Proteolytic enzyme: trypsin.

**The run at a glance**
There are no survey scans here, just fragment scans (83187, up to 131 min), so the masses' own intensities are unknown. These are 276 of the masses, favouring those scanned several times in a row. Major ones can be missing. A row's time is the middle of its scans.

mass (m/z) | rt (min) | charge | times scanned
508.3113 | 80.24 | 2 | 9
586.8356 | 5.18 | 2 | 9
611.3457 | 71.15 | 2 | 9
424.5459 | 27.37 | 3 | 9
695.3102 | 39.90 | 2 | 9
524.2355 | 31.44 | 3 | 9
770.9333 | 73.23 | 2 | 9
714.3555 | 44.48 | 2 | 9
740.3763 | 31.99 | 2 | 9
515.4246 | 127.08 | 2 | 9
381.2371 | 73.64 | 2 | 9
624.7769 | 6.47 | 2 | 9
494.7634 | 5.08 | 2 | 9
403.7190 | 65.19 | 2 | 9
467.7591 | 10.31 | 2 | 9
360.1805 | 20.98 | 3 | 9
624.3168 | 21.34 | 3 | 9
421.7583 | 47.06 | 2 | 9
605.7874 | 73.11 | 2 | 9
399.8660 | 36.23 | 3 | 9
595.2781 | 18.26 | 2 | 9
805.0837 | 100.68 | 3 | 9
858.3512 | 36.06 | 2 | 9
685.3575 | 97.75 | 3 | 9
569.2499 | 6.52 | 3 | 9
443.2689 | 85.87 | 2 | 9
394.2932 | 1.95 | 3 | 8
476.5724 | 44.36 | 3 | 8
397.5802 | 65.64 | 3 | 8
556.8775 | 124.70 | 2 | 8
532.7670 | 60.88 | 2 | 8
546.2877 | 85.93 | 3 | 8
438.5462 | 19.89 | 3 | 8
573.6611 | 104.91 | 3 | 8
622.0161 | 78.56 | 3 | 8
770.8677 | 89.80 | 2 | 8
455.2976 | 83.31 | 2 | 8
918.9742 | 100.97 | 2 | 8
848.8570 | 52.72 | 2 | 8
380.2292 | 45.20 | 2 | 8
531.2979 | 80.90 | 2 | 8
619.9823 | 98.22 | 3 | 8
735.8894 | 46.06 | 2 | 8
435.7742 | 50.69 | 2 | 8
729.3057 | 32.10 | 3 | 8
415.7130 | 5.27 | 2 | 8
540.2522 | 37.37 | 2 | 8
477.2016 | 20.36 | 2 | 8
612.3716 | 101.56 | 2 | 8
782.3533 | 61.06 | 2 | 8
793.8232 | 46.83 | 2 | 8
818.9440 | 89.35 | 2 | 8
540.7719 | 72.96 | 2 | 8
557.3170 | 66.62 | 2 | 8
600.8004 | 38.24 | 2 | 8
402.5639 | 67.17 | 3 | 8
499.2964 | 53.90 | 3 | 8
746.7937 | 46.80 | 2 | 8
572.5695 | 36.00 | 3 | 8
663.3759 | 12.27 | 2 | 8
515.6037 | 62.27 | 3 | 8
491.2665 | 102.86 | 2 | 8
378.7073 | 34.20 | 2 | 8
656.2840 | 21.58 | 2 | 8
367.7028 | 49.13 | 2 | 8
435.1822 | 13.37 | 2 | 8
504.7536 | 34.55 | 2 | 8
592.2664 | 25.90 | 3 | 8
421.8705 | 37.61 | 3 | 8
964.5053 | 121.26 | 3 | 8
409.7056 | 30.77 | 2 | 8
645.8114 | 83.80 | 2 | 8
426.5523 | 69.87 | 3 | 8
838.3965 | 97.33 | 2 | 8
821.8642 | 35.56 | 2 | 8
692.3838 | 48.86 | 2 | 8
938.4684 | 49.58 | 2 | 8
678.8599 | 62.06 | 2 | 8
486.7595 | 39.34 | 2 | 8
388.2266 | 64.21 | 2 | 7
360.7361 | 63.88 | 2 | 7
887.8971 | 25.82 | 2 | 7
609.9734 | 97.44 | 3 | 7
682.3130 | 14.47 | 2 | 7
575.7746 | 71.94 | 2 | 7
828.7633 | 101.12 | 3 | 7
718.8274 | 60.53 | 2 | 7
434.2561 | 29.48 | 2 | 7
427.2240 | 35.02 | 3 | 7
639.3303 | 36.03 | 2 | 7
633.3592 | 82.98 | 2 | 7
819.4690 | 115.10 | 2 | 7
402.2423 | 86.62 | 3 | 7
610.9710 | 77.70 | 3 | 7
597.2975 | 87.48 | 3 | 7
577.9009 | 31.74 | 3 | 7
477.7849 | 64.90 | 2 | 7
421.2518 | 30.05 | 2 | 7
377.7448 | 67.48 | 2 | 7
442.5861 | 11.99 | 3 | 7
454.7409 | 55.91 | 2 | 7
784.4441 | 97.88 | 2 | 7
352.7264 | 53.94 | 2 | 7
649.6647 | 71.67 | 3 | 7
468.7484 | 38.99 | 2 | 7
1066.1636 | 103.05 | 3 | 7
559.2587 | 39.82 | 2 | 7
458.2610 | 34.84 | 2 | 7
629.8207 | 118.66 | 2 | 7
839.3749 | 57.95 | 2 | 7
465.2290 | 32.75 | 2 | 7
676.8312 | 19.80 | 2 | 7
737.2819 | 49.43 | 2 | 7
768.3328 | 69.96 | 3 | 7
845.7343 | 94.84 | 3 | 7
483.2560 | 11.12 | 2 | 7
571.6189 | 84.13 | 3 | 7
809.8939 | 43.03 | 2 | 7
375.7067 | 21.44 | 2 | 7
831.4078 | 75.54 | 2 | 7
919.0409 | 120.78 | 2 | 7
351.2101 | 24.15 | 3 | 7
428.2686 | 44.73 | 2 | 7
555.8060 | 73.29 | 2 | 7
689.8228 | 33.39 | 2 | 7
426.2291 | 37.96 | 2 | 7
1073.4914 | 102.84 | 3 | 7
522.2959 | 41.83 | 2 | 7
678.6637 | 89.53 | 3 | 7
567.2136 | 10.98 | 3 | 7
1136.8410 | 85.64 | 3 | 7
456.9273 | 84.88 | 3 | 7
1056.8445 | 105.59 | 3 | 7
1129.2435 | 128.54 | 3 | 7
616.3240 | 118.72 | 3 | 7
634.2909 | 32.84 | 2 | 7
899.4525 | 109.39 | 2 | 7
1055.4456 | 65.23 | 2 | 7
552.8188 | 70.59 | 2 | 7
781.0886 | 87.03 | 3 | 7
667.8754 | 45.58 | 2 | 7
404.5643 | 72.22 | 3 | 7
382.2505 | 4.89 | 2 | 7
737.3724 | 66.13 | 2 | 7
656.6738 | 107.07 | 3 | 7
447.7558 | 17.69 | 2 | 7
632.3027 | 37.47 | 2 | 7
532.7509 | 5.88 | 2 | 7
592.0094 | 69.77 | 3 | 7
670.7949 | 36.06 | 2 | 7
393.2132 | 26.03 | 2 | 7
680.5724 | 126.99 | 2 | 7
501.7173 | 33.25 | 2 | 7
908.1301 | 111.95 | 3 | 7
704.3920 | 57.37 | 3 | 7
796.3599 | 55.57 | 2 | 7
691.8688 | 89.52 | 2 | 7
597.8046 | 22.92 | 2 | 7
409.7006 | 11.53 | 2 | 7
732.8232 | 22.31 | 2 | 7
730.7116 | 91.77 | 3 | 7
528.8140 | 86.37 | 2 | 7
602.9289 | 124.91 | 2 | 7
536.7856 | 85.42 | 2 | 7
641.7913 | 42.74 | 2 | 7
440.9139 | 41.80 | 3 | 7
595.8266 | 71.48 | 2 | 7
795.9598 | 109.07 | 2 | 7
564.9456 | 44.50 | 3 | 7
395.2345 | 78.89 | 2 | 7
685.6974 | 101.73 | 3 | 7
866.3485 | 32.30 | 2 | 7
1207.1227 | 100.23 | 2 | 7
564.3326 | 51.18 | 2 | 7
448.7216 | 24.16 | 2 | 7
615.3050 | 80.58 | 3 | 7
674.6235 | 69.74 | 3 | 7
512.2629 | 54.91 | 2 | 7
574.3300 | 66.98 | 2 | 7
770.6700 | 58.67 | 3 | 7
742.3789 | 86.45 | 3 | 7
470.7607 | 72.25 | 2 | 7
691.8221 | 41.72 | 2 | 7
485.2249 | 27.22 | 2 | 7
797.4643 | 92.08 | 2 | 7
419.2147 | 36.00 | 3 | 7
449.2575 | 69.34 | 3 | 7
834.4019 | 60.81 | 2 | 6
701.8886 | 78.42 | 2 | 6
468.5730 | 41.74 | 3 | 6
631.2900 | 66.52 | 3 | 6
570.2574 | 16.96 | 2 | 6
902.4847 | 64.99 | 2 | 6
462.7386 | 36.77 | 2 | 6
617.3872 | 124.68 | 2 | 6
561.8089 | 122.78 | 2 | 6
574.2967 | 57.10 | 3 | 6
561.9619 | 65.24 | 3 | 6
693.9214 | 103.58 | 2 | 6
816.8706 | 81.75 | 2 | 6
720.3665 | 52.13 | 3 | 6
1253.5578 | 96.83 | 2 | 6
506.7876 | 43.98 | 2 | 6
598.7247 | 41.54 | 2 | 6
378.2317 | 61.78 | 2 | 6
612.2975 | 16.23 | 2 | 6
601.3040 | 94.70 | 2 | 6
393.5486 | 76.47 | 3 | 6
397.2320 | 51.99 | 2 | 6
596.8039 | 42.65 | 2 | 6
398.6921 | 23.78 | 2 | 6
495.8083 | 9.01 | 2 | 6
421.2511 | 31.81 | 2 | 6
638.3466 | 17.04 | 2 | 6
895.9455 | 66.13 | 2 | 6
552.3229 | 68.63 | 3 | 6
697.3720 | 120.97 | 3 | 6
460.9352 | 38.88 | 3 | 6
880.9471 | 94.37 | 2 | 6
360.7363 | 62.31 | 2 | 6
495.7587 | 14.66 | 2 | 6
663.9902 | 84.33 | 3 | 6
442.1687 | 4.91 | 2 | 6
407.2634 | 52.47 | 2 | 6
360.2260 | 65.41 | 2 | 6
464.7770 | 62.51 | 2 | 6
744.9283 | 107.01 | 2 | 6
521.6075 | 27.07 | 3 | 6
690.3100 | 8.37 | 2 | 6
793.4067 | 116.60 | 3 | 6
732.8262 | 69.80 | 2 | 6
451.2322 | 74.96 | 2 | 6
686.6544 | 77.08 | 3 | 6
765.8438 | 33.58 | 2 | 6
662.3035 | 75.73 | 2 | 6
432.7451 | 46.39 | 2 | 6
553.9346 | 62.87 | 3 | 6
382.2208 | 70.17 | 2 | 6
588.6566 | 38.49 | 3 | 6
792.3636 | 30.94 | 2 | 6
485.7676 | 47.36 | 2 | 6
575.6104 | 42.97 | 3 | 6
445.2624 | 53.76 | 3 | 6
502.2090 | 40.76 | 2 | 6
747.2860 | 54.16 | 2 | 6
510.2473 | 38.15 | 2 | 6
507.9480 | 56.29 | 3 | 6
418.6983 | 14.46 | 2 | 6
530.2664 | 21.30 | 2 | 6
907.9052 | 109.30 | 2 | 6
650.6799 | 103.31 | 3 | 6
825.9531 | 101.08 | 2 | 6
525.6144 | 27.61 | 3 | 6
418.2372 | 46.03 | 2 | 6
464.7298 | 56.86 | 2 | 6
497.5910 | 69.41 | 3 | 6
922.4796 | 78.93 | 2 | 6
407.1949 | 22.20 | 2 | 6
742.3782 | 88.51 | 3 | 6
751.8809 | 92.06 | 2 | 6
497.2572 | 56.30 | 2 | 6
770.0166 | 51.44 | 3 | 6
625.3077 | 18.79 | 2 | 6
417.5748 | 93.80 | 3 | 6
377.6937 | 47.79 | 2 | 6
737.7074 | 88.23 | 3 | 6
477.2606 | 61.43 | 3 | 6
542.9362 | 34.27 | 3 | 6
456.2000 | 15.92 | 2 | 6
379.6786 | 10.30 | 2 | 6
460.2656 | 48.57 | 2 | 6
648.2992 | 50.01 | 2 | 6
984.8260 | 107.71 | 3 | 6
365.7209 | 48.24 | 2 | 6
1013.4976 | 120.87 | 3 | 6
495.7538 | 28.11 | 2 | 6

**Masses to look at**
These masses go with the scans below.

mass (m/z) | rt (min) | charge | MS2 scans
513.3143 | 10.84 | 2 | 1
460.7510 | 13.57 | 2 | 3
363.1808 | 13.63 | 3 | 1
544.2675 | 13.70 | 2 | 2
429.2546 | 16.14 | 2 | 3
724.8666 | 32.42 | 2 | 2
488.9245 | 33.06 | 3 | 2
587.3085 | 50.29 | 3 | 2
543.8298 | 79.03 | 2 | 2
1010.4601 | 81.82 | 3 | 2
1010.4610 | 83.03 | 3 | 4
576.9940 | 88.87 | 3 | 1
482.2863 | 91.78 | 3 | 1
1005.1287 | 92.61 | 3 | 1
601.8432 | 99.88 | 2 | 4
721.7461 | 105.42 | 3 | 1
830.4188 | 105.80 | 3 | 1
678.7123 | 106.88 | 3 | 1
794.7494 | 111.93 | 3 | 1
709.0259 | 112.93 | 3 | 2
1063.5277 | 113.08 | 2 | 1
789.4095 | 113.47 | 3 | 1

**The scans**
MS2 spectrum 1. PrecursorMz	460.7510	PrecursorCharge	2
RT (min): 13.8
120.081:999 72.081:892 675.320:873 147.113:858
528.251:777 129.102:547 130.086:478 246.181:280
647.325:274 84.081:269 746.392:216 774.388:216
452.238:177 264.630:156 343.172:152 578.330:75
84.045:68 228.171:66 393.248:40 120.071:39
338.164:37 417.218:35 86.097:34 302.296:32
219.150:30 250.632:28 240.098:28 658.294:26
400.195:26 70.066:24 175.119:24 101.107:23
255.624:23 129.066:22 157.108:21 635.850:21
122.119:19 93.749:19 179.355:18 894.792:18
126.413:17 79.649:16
Identified fragments: 147.11: y1; 246.18: y2; 393.25: y3; 578.33: y5; 343.17: b3; 400.20: b4; 528.25: b5; 264.63: b5 2+; 675.32: b6; 338.16: b6 2+; 774.39: b7; 129.10: y1-H2O; 130.09: y1-NH3; 228.17: y2-H2O; 255.62: b5-H2O 2+; 658.29: b6-NH3; 647.33: a6; 746.39: a7; 452.24: prec-NH3 2+; 72.08: immonium V; 84.05: immonium Q-NH3; 84.08: immonium K-NH3; 101.11: immonium K; 120.08: immonium F
Sequence: RADGQFVK (0.99)

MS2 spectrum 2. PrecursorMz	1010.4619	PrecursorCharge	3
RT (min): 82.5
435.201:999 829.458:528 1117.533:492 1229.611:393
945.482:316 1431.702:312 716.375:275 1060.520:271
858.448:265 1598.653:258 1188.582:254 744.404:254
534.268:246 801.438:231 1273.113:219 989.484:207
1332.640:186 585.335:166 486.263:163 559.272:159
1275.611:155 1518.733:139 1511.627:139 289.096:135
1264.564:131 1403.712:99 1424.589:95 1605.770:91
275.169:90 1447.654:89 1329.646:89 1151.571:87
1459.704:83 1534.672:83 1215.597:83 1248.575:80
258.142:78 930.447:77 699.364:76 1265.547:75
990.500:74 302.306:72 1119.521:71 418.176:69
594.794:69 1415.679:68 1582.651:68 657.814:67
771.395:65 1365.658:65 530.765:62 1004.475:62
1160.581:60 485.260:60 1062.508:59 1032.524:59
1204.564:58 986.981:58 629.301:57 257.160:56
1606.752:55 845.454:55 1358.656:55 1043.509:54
Identified fragments: 275.17: y2; 435.20: y3; 534.27: y4; 744.40: y6; 801.44: y7; 858.45: y8; 945.48: y9; 1264.56: y12; 1424.59: y13; 1511.63: y14; 1598.65: y15; 486.26: b4; 585.34: b5; 716.38: b6; 829.46: b7; 989.48: b8; 1060.52: b9; 530.77: b9 2+; 1117.53: b10; 559.27: b10 2+; 1188.58: b11; 594.79: b11 2+; 1275.61: b12; 1332.64: b13; 1431.70: b14; 1518.73: b15; 1605.77: b16; 257.16: y2-H2O; 258.14: y2-NH3; 418.18: y3-NH3; 1043.51: b9-NH3; 629.30: b12-H2O 2+; 657.81: b13-H2O 2+; 1032.52: a9; 1160.58: a11; 1403.71: a14; 289.10: int(C(cam)Q)
Sequence: RITDVMIC(cam)AGASGVSSC(cam)M(ox)GDSGGPLVC(cam)QK (0.98)

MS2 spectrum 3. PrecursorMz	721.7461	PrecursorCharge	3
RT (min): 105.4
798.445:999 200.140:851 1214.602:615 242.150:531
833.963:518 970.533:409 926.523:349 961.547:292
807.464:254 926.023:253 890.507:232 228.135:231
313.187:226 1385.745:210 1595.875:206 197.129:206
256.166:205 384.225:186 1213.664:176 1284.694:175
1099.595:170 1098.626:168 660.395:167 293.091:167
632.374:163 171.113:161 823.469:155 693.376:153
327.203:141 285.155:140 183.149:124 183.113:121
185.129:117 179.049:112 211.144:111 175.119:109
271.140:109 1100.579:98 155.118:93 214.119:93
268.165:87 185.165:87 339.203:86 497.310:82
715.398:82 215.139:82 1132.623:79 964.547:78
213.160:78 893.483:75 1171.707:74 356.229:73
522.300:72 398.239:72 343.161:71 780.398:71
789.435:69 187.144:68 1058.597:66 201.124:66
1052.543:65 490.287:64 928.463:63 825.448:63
Identified fragments: 175.12: y1; 522.30: y4; 823.47: y7; 970.53: y8; 1098.63: y9; 1213.66: y10; 1284.69: y11; 1385.75: y12; 693.38: y12 2+; 1595.88: y14; 798.45: y14 2+; 833.96: y15 2+; 890.51: y16 2+; 926.02: y17 2+; 961.55: y18 2+; 242.15: b3; 313.19: b4; 384.23: b5; 497.31: b6; 789.44: y14-H2O 2+; 825.45: y15-NH3 2+; 356.23: a5; 171.11: int(AV); 183.11: int(TV-H2O); 183.15: int(PI-CO); 185.13: int(AL); 187.14: int(IT-CO); 197.13: int(IT-H2O); 201.12: int(TV); 211.14: int(PI); 215.14: int(IT); 256.17: int(AAL); 327.20: int(AALA); 926.52: y17 2+ 13C
Sequence: AAVAALAPITADKFTTVVFTR (0.99)

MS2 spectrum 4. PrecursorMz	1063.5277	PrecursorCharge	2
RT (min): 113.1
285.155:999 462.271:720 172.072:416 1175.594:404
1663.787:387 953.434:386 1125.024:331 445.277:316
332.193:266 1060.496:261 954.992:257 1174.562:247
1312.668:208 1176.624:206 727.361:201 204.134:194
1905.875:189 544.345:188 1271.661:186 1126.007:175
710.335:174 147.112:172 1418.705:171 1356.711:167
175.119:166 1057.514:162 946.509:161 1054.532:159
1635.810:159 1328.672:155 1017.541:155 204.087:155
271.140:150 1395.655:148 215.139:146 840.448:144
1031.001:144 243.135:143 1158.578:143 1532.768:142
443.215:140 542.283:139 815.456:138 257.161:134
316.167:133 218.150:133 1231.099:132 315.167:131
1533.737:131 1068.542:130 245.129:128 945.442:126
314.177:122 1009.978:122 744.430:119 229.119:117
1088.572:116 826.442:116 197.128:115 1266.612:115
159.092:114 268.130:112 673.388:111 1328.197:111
Identified fragments: 147.11: y1; 218.15: y2; 462.27: y4; 1068.54: y9; 954.99: y16 2+; 1057.51: b9; 1158.58: b10; 1271.66: b11; 1418.71: b12; 1532.77: b13; 1663.79: b14; 945.44: b16-H2O 2+; 1635.81: a14; 1054.53: prec-NH3 2+; 316.17: int(PFA)
Sequence: TDEEARELLTLFNMPFAK at M+1 (0.85)

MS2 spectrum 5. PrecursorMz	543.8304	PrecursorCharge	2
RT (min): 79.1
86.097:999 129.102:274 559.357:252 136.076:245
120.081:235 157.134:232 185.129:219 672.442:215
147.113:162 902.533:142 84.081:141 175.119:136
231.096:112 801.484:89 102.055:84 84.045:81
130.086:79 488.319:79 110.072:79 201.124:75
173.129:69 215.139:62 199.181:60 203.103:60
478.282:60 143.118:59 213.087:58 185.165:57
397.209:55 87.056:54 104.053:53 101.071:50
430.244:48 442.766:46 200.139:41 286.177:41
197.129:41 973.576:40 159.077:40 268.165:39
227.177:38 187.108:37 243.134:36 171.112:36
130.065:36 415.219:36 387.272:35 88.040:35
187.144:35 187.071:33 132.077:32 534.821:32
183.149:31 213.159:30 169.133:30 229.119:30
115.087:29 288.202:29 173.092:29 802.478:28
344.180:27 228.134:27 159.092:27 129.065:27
Identified fragments: 175.12: y1; 288.20: y2; 387.27: y3; 488.32: y4; 559.36: y5; 672.44: y6; 801.48: y7; 902.53: y8; 973.58: y9; 185.13: b2; 286.18: b3; 415.22: b4; 442.77: y8-H2O 2+; 478.28: y9-H2O 2+; 268.17: b3-H2O; 397.21: b4-H2O; 157.13: a2; 534.82: prec-H2O 2+; 173.09: int(AT); 173.13: int(TV-CO); 185.17: int(VL-CO); 201.12: int(TV); 203.10: int(TE-CO); 213.09: int(TE-H2O); 213.16: int(VL); 215.14: int(EI-CO); 231.10: int(TE); 243.13: int(EI); 344.18: int(TEI); 84.05: immonium E-H2O; 86.10: immonium L/I; 102.06: immonium E
Sequence: LATEIATVLR (0.99)

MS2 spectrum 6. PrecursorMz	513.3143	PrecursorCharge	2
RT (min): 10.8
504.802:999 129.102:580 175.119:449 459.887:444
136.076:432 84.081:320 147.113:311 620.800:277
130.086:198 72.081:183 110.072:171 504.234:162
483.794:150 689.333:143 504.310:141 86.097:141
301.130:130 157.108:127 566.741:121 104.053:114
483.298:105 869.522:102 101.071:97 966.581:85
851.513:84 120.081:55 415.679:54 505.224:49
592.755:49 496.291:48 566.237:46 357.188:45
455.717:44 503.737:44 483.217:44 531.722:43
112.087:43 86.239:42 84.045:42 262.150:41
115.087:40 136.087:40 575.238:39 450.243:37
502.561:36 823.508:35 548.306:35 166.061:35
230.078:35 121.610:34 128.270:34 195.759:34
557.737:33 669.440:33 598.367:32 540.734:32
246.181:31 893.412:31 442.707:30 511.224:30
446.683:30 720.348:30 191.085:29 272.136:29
Identified fragments: 175.12: y1; 669.44: y6; 869.52: y8; 357.19: b3; 598.37: b5; 851.51: b8; 157.11: y1-H2O; 504.31: prec-H2O 2+; 504.80: prec-NH3 2+; 72.08: immonium V; 84.05: immonium E-H2O; 84.08: immonium K-NH3; 86.10: immonium L/I; 112.09: immonium R-NH3
Sequence: RAEIKPGVR (0.90)

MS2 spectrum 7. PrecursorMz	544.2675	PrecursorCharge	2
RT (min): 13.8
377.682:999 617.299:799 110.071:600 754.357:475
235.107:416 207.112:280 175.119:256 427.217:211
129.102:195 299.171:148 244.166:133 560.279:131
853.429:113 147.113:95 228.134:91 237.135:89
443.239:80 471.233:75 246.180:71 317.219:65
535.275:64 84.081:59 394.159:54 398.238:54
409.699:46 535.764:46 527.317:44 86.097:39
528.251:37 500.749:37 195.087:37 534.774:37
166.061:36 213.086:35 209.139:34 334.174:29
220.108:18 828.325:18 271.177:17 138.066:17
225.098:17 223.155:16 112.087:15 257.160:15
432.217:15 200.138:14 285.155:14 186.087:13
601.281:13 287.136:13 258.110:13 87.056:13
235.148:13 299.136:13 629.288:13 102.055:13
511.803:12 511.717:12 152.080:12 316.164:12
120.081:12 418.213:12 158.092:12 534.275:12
Identified fragments: 175.12: y1; 432.22: y3; 560.28: y5; 617.30: y6; 754.36: y7; 377.68: y7 2+; 853.43: y8; 427.22: y8 2+; 500.75: y9 2+; 235.11: b2; 334.17: b3; 471.23: b4; 528.25: b5; 158.09: y1-NH3; 287.14: y2-NH3; 418.21: y8-H2O 2+; 316.16: b3-H2O; 207.11: a2; 443.24: a4; 186.09: int(GGA); 195.09: int(HG); 209.14: int(VH-CO); 237.14: int(VH); 258.11: int(QE); 102.06: immonium E; 110.07: immonium H; 112.09: immonium R-NH3; 120.08: immonium F
Sequence: SFVHGGAQER (0.99)

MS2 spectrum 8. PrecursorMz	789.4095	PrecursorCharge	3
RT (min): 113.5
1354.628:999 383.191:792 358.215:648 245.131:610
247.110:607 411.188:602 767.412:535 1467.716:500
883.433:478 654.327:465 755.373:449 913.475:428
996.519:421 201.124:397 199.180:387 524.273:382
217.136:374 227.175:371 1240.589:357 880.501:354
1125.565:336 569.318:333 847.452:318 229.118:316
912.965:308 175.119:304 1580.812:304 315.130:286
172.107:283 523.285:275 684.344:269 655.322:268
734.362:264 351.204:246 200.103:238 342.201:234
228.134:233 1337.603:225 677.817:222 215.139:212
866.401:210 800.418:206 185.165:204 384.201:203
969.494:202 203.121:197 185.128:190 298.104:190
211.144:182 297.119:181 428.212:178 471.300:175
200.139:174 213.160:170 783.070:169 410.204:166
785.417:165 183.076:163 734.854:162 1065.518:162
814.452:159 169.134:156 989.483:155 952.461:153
Identified fragments: 569.32: y4; 684.34: y5; 755.37: y6; 883.43: y7; 996.52: y8; 1125.57: y9; 1240.59: y10; 1354.63: y11; 677.82: y11 2+; 1467.72: y12; 734.36: y12 2+; 1580.81: y13; 847.45: y14 2+; 912.97: y15 2+; 969.49: y16 2+; 200.10: b2; 315.13: b3; 428.21: b4; 785.42: b7; 866.40: y7-NH3; 1337.60: y11-NH3; 183.08: b2-NH3; 297.12: b3-H2O; 298.10: b3-NH3; 410.20: b4-H2O; 411.19: b4-NH3; 523.29: b5-H2O; 524.27: b5-NH3; 654.33: b6-H2O; 655.32: b6-NH3; 767.41: b7-H2O; 880.50: b8-H2O; 172.11: a2; 783.07: prec-H2O 3+; 199.18: int(II-CO); 200.14: int(IN-CO); 201.12: int(DI-CO); 217.14: int(IM-CO); 227.18: int(II); 228.13: int(IN); 229.12: int(DI); 245.13: int(IM); 342.20: int(DII); 358.22: int(IIM); 471.30: int(IIMI)
Sequence: QADIIMILINDELQADMYKK at M+1 (0.99)

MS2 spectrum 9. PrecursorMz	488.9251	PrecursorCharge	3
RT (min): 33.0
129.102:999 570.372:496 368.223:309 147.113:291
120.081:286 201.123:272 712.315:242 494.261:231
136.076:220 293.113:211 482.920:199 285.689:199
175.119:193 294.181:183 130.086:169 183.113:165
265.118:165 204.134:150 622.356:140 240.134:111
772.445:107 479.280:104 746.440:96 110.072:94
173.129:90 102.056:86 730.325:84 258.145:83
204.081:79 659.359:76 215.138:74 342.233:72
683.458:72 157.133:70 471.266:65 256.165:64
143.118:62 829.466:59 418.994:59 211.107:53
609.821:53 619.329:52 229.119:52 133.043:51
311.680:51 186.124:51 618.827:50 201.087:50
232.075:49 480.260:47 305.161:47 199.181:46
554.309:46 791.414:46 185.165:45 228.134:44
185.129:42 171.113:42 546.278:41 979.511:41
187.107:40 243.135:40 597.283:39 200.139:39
Identified fragments: 147.11: y1; 294.18: y2; 494.26: y4; 622.36: y5; 311.68: y5 2+; 368.22: y6 2+; 979.51: y8; 554.31: y9 2+; 618.83: y10 2+; 229.12: b2; 730.33: b6; 129.10: y1-H2O; 130.09: y1-NH3; 609.82: y10-H2O 2+; 659.36: y11-H2O 2+; 211.11: b2-H2O; 597.28: b5-H2O; 712.32: b6-H2O; 102.06: a1; 201.12: a2; 482.92: prec-H2O 3+; 120.08: immonium F; 619.33: y10 2+ 13C
Sequence: EVEKEDIKAEFK (0.99)

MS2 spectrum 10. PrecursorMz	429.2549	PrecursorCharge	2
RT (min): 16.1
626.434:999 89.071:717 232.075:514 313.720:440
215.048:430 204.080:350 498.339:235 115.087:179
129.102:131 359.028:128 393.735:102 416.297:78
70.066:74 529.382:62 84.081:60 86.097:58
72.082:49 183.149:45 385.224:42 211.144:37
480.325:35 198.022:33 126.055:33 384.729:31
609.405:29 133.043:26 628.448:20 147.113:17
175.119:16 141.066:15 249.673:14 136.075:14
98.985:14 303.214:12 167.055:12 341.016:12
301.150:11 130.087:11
Identified fragments: 147.11: y1; 303.21: y2; 416.30: y3; 529.38: y4; 626.43: y5; 313.72: y5 2+; 393.74: y6 2+; 232.08: b2; 129.10: y1-H2O; 130.09: y1-NH3; 609.41: y5-NH3; 385.22: y6-NH3 2+; 204.08: a2; 183.15: int(PL-CO); 211.14: int(PL); 480.33: int(PLIR); 70.07: immonium P; 84.08: immonium K-NH3; 86.10: immonium L/I; 133.04: immonium C(cam)
Sequence: AC(cam)PLIRK (0.99)

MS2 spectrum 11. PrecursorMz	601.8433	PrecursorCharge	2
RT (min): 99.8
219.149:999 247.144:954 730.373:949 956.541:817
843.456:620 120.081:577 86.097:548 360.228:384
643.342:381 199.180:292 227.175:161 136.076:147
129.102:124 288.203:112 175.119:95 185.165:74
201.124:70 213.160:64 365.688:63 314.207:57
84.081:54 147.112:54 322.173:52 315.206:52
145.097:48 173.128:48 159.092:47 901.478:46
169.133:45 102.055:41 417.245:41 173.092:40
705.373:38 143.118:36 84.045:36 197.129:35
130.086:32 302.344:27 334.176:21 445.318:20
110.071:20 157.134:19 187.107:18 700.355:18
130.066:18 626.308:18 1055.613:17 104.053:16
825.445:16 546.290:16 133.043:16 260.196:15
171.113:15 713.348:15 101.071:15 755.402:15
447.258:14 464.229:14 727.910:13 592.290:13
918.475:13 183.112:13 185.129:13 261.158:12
Identified fragments: 175.12: y1; 288.20: y2; 417.25: y3; 546.29: y4; 643.34: y5; 322.17: y5 2+; 730.37: y6; 365.69: y6 2+; 843.46: y7; 956.54: y8; 1055.61: y9; 247.14: b2; 360.23: b3; 626.31: y5-NH3; 713.35: y6-NH3; 825.45: y7-H2O; 219.15: a2; 173.13: int(IS-CO); 183.11: int(IS-H2O); 185.17: int(VL-CO); 199.18: int(LI-CO); 201.12: int(IS); 213.16: int(VL); 227.18: int(LI); 314.21: int(LIS); 84.05: immonium E-H2O; 86.10: immonium L/I; 102.06: immonium E; 120.08: immonium F
Sequence: FVLISPEELR (0.99)

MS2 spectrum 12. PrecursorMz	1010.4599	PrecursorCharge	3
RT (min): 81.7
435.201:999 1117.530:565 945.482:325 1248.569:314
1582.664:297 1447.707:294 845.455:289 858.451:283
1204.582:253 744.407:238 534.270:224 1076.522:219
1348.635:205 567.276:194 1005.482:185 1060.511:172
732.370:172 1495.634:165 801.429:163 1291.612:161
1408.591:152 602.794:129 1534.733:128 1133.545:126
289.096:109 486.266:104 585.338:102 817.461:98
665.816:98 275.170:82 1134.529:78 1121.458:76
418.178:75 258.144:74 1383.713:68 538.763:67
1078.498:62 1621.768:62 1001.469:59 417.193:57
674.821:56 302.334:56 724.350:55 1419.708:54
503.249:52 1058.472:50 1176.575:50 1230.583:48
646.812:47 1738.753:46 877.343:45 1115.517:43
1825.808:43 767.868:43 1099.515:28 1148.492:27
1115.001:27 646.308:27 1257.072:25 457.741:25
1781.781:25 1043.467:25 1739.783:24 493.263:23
Same precursor as scan 2. A modification may sit on another residue here, which would move the fragments between the two sites. The peaks in common include scan 2's b5, y2, y3, y4, y6, y7, y8 and y9.
Identified fragments: 275.17: y2; 435.20: y3; 534.27: y4; 744.41: y6; 801.43: y7; 858.45: y8; 945.48: y9; 1060.51: y10; 1117.53: y11; 1248.57: y12; 1408.59: y13; 1495.63: y14; 1582.66: y15; 1738.75: y17; 486.27: b4; 585.34: b5; 732.37: b6; 845.46: b7; 1005.48: b8; 503.25: b8 2+; 1076.52: b9; 538.76: b9 2+; 1133.55: b10; 567.28: b10 2+; 1204.58: b11; 602.79: b11 2+; 1291.61: b12; 646.31: b12 2+; 1348.64: b13; 674.82: b13 2+; 1447.71: b14; 724.35: b14 2+; 1534.73: b15; 767.87: b15 2+; 1621.77: b16; 258.14: y2-NH3; 417.19: y3-H2O; 418.18: y3-NH3; 1099.52: y11-H2O; 665.82: b13-H2O 2+; 1383.71: b14-CH4SO; 817.46: a7; 1419.71: a14; 289.10: int(C(cam)Q)
Sequence: RITDVM(ox)IC(cam)AGASGVSSC(cam)MGDSGGPLVC(cam)QK (0.99)

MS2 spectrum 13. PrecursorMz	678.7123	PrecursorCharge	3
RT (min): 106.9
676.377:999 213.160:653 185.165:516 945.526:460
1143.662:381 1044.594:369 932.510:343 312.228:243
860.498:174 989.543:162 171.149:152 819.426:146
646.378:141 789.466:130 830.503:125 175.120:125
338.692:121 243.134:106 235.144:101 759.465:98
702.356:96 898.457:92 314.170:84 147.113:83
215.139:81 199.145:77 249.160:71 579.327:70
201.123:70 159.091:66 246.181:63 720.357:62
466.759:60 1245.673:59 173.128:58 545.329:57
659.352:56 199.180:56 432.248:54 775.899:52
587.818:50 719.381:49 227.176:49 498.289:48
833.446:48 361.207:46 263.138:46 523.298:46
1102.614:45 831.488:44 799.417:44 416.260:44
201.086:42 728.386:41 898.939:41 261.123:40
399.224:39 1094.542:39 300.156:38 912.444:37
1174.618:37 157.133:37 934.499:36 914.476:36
Identified fragments: 175.12: y1; 416.26: y3; 579.33: y4; 676.38: y5; 338.69: y5 2+; 789.47: y6; 860.50: y7; 989.54: y8; 1102.61: y9; 720.36: b6; 819.43: b7; 932.51: b8; 466.76: b8 2+; 523.30: b9 2+; 587.82: b10 2+; 1245.67: b11; 659.35: y5-NH3; 249.16: a2; 300.16: int(AEV); 314.17: int(IEA)
Sequence: YLDKAEVLIEALPYIQR (0.99)
Looks chimeric with: LVVVDALTLADVK, charge 2, m/z 678.41; its peaks: 147.11: y1; 213.16: b2; 246.18: y2; 312.23: b3; 361.21: y3; 432.25: y4; 545.33: y5; 646.38: y6; 759.47: y7; 830.50: y8; 945.53: y9; 1044.59: y10; 1143.66: y11

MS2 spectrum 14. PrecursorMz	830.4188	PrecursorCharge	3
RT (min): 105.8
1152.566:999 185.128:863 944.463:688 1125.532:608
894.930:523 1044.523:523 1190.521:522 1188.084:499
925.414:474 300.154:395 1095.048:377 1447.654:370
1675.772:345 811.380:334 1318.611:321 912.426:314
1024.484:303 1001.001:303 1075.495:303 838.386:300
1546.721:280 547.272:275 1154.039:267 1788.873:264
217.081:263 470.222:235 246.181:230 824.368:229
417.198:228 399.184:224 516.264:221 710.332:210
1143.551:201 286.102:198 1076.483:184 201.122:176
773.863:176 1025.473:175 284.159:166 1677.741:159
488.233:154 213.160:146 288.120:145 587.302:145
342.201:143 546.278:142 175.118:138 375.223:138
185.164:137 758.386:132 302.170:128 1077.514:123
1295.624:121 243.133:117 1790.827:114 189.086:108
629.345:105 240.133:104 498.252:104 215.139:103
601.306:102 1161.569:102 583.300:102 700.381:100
Identified fragments: 246.18: y2; 375.22: y3; 547.27: y5; 710.33: y6; 811.38: y7; 912.43: y8; 1075.50: y9; 1190.52: y10; 1318.61: y11; 1447.65: y12; 1546.72: y13; 773.86: y13 2+; 1675.77: y14; 838.39: y14 2+; 1788.87: y15; 894.93: y15 2+; 944.46: y16 2+; 1001.00: y17 2+; 1044.52: y18 2+; 1095.05: y19 2+; 1152.57: y20 2+; 1188.08: y21 2+; 185.13: b2; 300.15: b3; 488.23: b5; 700.38: b7; 1143.55: y20-H2O 2+; 470.22: b5-H2O; 583.30: b6-H2O; 185.16: int(LV-CO); 189.09: int(TS); 201.12: int(SL); 213.16: int(LV); 215.14: int(IE-CO); 217.08: int(DT); 243.13: int(IE); 284.16: int(TSL-H2O); 288.12: int(ADT); 302.17: int(TSL); 342.20: int(VIE); 417.20: int(DTSL)
Sequence: LADTSLVIEVEKDYTTYGDEVK at M+1 (0.99)

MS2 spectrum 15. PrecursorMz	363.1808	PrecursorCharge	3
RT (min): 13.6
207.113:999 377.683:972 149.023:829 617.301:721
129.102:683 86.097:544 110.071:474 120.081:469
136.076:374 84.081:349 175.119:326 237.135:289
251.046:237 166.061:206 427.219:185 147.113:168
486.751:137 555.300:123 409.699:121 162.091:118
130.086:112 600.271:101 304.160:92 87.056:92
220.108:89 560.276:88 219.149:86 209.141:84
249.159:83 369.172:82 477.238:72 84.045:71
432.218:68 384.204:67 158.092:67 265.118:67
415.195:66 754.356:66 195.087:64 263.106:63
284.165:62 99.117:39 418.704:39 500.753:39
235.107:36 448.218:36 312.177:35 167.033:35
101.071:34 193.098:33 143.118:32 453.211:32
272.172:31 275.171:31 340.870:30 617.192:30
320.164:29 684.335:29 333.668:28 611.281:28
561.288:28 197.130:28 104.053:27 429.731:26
Same neutral mass as scan 7, in a different charge state and at about the same time. The peaks in common include that scan's y1, y3, y5, y6, y7, y7 2+, y8 2+ and y9 2+.
Identified fragments: 175.12: y1; 304.16: y2; 432.22: y3; 560.28: y5; 617.30: y6; 754.36: y7; 377.68: y7 2+; 427.22: y8 2+; 500.75: y9 2+; 235.11: b2; 158.09: y1-NH3; 415.20: y3-NH3; 600.27: y6-NH3; 369.17: y7-NH3 2+; 418.70: y8-NH3 2+; 207.11: a2; 195.09: int(HG); 209.14: int(VH-CO); 237.14: int(VH); 384.20: int(FVH); 84.05: immonium E-H2O; 101.07: immonium Q; 110.07: immonium H; 120.08: immonium F
Sequence: SFVHGGAQER (0.99)

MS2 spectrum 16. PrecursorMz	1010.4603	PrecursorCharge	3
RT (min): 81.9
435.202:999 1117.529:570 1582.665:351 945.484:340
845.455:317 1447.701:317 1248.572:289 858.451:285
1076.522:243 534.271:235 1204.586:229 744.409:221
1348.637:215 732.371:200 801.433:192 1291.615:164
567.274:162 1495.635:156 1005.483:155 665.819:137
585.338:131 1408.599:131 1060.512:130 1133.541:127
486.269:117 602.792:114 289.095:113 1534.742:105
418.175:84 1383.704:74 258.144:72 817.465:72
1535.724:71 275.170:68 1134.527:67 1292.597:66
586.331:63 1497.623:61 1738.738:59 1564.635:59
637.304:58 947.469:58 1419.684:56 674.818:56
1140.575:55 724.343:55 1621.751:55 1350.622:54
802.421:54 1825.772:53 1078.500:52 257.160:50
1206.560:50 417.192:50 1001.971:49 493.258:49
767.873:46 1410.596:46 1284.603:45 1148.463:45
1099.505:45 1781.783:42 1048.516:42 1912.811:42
The same precursor as scan 12 and at about the same time. The peaks in common include scan 12's y9, y10, y11, y12, y13, y14, y15 and y17.
Identified fragments: 275.17: y2; 435.20: y3; 534.27: y4; 744.41: y6; 801.43: y7; 858.45: y8; 945.48: y9; 1060.51: y10; 1117.53: y11; 1248.57: y12; 1408.60: y13; 1495.64: y14; 1582.67: y15; 1738.74: y17; 1825.77: y18; 486.27: b4; 585.34: b5; 732.37: b6; 845.46: b7; 1005.48: b8; 1076.52: b9; 1133.54: b10; 567.27: b10 2+; 1204.59: b11; 602.79: b11 2+; 1291.62: b12; 1348.64: b13; 674.82: b13 2+; 1447.70: b14; 724.34: b14 2+; 1534.74: b15; 767.87: b15 2+; 1621.75: b16; 1781.78: b17; 1912.81: b18; 257.16: y2-H2O; 258.14: y2-NH3; 417.19: y3-H2O; 418.18: y3-NH3; 1099.51: y11-H2O; 1564.64: y15-H2O; 1140.58: b11-CH4SO; 637.30: b12-H2O 2+; 665.82: b13-H2O 2+; 1383.70: b14-CH4SO; 817.47: a7; 289.10: int(C(cam)Q)
Sequence: RITDVM(ox)IC(cam)AGASGVSSC(cam)MGDSGGPLVC(cam)QK (0.99)

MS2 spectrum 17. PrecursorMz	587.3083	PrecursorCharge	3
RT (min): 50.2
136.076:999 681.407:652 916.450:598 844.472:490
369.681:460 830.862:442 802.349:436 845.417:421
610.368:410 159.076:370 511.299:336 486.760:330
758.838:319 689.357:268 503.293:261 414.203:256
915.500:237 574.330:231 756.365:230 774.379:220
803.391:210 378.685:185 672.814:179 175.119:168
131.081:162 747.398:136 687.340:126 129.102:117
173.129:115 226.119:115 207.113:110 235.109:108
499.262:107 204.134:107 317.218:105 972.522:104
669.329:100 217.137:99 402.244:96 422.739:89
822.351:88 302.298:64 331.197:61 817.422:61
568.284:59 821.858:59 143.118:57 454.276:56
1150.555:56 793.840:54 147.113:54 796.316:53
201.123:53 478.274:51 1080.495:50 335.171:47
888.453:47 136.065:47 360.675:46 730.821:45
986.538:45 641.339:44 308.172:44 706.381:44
Identified fragments: 147.11: y1; 204.13: y2; 317.22: y3; 454.28: y4; 511.30: y5; 610.37: y6; 681.41: y7; 844.47: y8; 422.74: y8 2+; 915.50: y9; 986.54: y10; 499.26: b5; 687.34: b7; 774.38: b8; 845.42: b9; 916.45: b10; 1150.56: b12; 129.10: y1-H2O; 568.28: b6-H2O; 669.33: b7-H2O; 335.17: b7-H2O 2+; 756.37: b8-H2O; 378.69: b8-H2O 2+; 414.20: b9-H2O 2+; 817.42: a9; 888.45: a10; 131.08: int(SA-CO); 159.08: int(SA); 207.11: int(AY-CO); 235.11: int(AY); 308.17: int(GHL); 136.08: immonium Y
Sequence: RGDIGSTSAAYAVGHLGK (0.99)

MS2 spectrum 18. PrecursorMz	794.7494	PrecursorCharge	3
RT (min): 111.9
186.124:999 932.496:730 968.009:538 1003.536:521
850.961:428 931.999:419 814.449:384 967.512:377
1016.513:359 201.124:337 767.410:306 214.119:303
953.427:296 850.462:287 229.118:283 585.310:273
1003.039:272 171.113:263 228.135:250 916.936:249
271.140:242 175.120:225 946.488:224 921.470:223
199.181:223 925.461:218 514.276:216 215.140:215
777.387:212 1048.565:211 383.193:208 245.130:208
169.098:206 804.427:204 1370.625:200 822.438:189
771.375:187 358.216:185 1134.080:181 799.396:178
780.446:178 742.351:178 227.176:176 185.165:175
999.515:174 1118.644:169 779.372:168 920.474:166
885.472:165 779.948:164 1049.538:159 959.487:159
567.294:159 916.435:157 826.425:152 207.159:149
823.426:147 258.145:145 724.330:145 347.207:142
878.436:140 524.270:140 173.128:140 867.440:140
Identified fragments: 585.31: y4; 771.38: y6; 1370.63: y11; 742.35: y12 2+; 567.29: y4-H2O; 524.27: b5-NH3; 767.41: b7-H2O
Sequence: QADIIMILINDELQADM(ox)YKK at M+1 (0.45)

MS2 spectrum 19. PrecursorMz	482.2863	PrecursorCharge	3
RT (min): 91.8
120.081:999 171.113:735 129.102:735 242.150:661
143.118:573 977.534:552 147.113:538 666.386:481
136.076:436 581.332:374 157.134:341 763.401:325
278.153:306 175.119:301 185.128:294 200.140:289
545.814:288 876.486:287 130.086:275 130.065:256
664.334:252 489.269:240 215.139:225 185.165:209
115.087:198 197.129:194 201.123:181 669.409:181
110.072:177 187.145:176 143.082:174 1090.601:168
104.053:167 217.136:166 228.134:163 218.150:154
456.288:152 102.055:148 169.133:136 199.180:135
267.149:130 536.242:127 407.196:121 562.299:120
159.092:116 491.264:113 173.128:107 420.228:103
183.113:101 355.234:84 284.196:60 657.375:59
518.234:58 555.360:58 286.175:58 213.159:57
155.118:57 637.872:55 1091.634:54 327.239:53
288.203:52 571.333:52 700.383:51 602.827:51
Identified fragments: 147.11: y1; 278.15: y2; 407.20: y3; 536.24: y4; 664.33: y5; 763.40: y6; 876.49: y7; 977.53: y8; 489.27: y8 2+; 545.81: y9 2+; 581.33: y10 2+; 637.87: y11 2+; 666.39: y12 2+; 171.11: b2; 284.20: b3; 355.23: b4; 129.10: y1-H2O; 130.09: y1-NH3; 657.38: y12-H2O 2+; 143.12: a2; 327.24: a4; 157.13: int(LA-CO); 185.13: int(LA); 185.17: int(LV-CO); 187.15: int(LT-CO); 197.13: int(LT-H2O); 213.16: int(LV); 215.14: int(LT); 242.15: int(GLA); 286.18: int(ALT); 102.06: immonium E; 104.05: immonium M
Sequence: LGLALTLVKEEMK (0.99)

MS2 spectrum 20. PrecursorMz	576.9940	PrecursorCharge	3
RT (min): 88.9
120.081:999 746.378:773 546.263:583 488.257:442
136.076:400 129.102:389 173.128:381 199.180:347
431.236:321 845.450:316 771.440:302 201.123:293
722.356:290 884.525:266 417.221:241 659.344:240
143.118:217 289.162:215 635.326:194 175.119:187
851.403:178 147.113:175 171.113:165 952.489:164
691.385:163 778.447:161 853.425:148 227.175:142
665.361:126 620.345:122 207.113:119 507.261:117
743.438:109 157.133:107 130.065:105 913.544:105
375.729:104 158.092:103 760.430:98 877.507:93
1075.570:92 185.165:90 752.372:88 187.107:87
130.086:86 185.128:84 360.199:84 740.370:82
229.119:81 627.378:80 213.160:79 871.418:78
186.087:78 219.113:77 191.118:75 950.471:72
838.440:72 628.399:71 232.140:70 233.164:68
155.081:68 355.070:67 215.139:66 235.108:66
Identified fragments: 175.12: y1; 232.14: y2; 360.20: y3; 431.24: y4; 546.26: y5; 659.34: y6; 746.38: y7; 845.45: y8; 771.44: b7; 884.53: b8; 158.09: y1-NH3; 120.08: immonium F
Sequence: VKEFGPLIVSIDAQGR (0.98)

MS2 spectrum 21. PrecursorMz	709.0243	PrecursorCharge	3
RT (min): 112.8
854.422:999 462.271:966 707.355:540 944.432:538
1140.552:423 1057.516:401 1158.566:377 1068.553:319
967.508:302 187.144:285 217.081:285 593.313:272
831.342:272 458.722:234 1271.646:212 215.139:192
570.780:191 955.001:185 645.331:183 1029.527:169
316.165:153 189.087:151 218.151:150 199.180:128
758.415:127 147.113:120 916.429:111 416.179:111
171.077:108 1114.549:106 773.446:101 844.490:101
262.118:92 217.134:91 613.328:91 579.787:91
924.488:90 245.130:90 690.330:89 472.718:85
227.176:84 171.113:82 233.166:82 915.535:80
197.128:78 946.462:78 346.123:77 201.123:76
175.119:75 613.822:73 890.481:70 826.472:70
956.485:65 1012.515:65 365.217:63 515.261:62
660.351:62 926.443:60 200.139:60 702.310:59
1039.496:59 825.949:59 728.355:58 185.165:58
Identified fragments: 147.11: y1; 218.15: y2; 365.22: y3; 462.27: y4; 593.31: y5; 707.36: y6; 854.42: y7; 967.51: y8; 1068.55: y9; 825.95: y14 2+; 890.48: y15 2+; 955.00: y16 2+; 1012.52: y17 2+; 217.08: b2; 346.12: b3; 702.31: b6; 831.34: b7; 416.18: b7 2+; 944.43: b8; 472.72: b8 2+; 1057.52: b9; 1158.57: b10; 579.79: b10 2+; 1271.65: b11; 200.14: y2-H2O; 201.12: y2-NH3; 690.33: y6-NH3; 1039.50: b9-H2O; 1140.55: b10-H2O; 570.78: b10-H2O 2+; 189.09: a2; 1029.53: a9; 187.14: int(LT-CO); 197.13: int(LT-H2O); 199.18: int(LL-CO); 215.14: int(LT); 217.13: int(PF-CO); 227.18: int(LL); 245.13: int(PF); 262.12: int(FN); 316.17: int(PFA)
Sequence: TDEEARELLTLFNMPFAK (0.99)

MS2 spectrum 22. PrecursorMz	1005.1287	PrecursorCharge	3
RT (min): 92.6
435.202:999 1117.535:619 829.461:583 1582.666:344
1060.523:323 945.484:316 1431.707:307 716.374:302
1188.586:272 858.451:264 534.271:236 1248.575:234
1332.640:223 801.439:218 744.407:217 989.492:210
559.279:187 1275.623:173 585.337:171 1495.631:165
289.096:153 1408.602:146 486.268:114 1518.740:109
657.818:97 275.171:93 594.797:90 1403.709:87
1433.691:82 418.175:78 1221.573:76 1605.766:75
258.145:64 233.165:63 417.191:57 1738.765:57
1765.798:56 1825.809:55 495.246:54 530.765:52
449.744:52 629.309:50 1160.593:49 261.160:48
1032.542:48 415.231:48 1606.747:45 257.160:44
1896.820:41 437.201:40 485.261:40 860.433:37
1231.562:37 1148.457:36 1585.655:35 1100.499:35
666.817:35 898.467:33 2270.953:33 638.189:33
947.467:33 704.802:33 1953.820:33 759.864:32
Relative to scan 12, this peptide measures about 15.99 Da lighter. Recurring here: that scan's y7, y8, y9, y12, y13, y14, y15 and y17. Moved by the same mass, divided by the ion's charge: that scan's b6 to 716.37, b7 to 829.46, b8 to 989.49, b8 2+ to 495.25, b9 to 1060.52.
Identified fragments: 275.17: y2; 435.20: y3; 534.27: y4; 744.41: y6; 801.44: y7; 858.45: y8; 945.48: y9; 1248.58: y12; 1408.60: y13; 704.80: y13 2+; 1495.63: y14; 1582.67: y15; 1738.77: y17; 1825.81: y18; 486.27: b4; 585.34: b5; 716.37: b6; 829.46: b7; 415.23: b7 2+; 989.49: b8; 495.25: b8 2+; 1060.52: b9; 530.77: b9 2+; 1117.54: b10; 559.28: b10 2+; 1188.59: b11; 594.80: b11 2+; 1275.62: b12; 1332.64: b13; 666.82: b13 2+; 1431.71: b14; 1518.74: b15; 759.86: b15 2+; 1605.77: b16; 1765.80: b17; 1896.82: b18; 257.16: y2-H2O; 258.15: y2-NH3; 417.19: y3-H2O; 418.18: y3-NH3; 1100.50: y11-NH3; 629.31: b12-H2O 2+; 657.82: b13-H2O 2+; 1160.59: a11; 1403.71: a14; 289.10: int(C(cam)Q)
Sequence: RITDVMIC(cam)AGASGVSSC(cam)MGDSGGPLVC(cam)QK (0.99)

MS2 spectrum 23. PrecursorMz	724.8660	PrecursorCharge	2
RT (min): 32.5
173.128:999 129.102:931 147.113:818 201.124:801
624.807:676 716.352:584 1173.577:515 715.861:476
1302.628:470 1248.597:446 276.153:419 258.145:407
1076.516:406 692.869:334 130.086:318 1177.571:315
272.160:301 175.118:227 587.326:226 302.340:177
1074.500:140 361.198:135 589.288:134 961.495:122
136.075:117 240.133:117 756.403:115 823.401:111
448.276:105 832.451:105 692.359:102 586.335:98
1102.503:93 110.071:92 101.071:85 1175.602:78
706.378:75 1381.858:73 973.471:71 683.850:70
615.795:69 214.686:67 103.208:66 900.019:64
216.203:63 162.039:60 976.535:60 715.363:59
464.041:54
Identified fragments: 147.11: y1; 276.15: y2; 832.45: y7; 961.50: y8; 1076.52: y9; 1177.57: y10; 589.29: y10 2+; 1248.60: y11; 624.81: y11 2+; 201.12: b2; 272.16: b3; 1074.50: b10; 1173.58: b11; 1302.63: b12; 129.10: y1-H2O; 130.09: y1-NH3; 258.15: y2-H2O; 615.80: y11-H2O 2+; 173.13: a2; 715.86: prec-H2O 2+; 716.35: prec-NH3 2+
Sequence: SLATDETREAVEK (0.99)

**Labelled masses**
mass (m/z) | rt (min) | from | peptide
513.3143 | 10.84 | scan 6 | RAEIKPGVR
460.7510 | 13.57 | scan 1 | RADGQFVK
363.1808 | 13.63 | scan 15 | SFVHGGAQER
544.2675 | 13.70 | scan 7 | SFVHGGAQER
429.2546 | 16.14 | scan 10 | AC(cam)PLIRK
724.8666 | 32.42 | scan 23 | SLATDETREAVEK
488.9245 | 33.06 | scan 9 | EVEKEDIKAEFK
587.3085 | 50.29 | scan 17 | RGDIGSTSAAYAVGHLGK
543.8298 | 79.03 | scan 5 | LATEIATVLR
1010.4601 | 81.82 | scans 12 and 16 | RITDVM(ox)IC(cam)AGASGVSSC(cam)MGDSGGPLVC(cam)QK
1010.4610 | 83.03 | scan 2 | RITDVMIC(cam)AGASGVSSC(cam)M(ox)GDSGGPLVC(cam)QK
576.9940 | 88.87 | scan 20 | VKEFGPLIVSIDAQGR
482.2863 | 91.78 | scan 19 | LGLALTLVKEEMK
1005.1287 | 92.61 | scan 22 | RITDVMIC(cam)AGASGVSSC(cam)MGDSGGPLVC(cam)QK
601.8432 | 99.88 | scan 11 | FVLISPEELR
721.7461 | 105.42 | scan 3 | AAVAALAPITADKFTTVVFTR
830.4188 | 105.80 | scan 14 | LADTSLVIEVEKDYTTYGDEVK at M+1
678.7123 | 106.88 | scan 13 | YLDKAEVLIEALPYIQR
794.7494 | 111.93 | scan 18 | QADIIMILINDELQADM(ox)YKK at M+1 (only a guess)
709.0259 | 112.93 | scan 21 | TDEEARELLTLFNMPFAK
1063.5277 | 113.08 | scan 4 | TDEEARELLTLFNMPFAK at M+1
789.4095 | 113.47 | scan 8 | QADIIMILINDELQADMYKK at M+1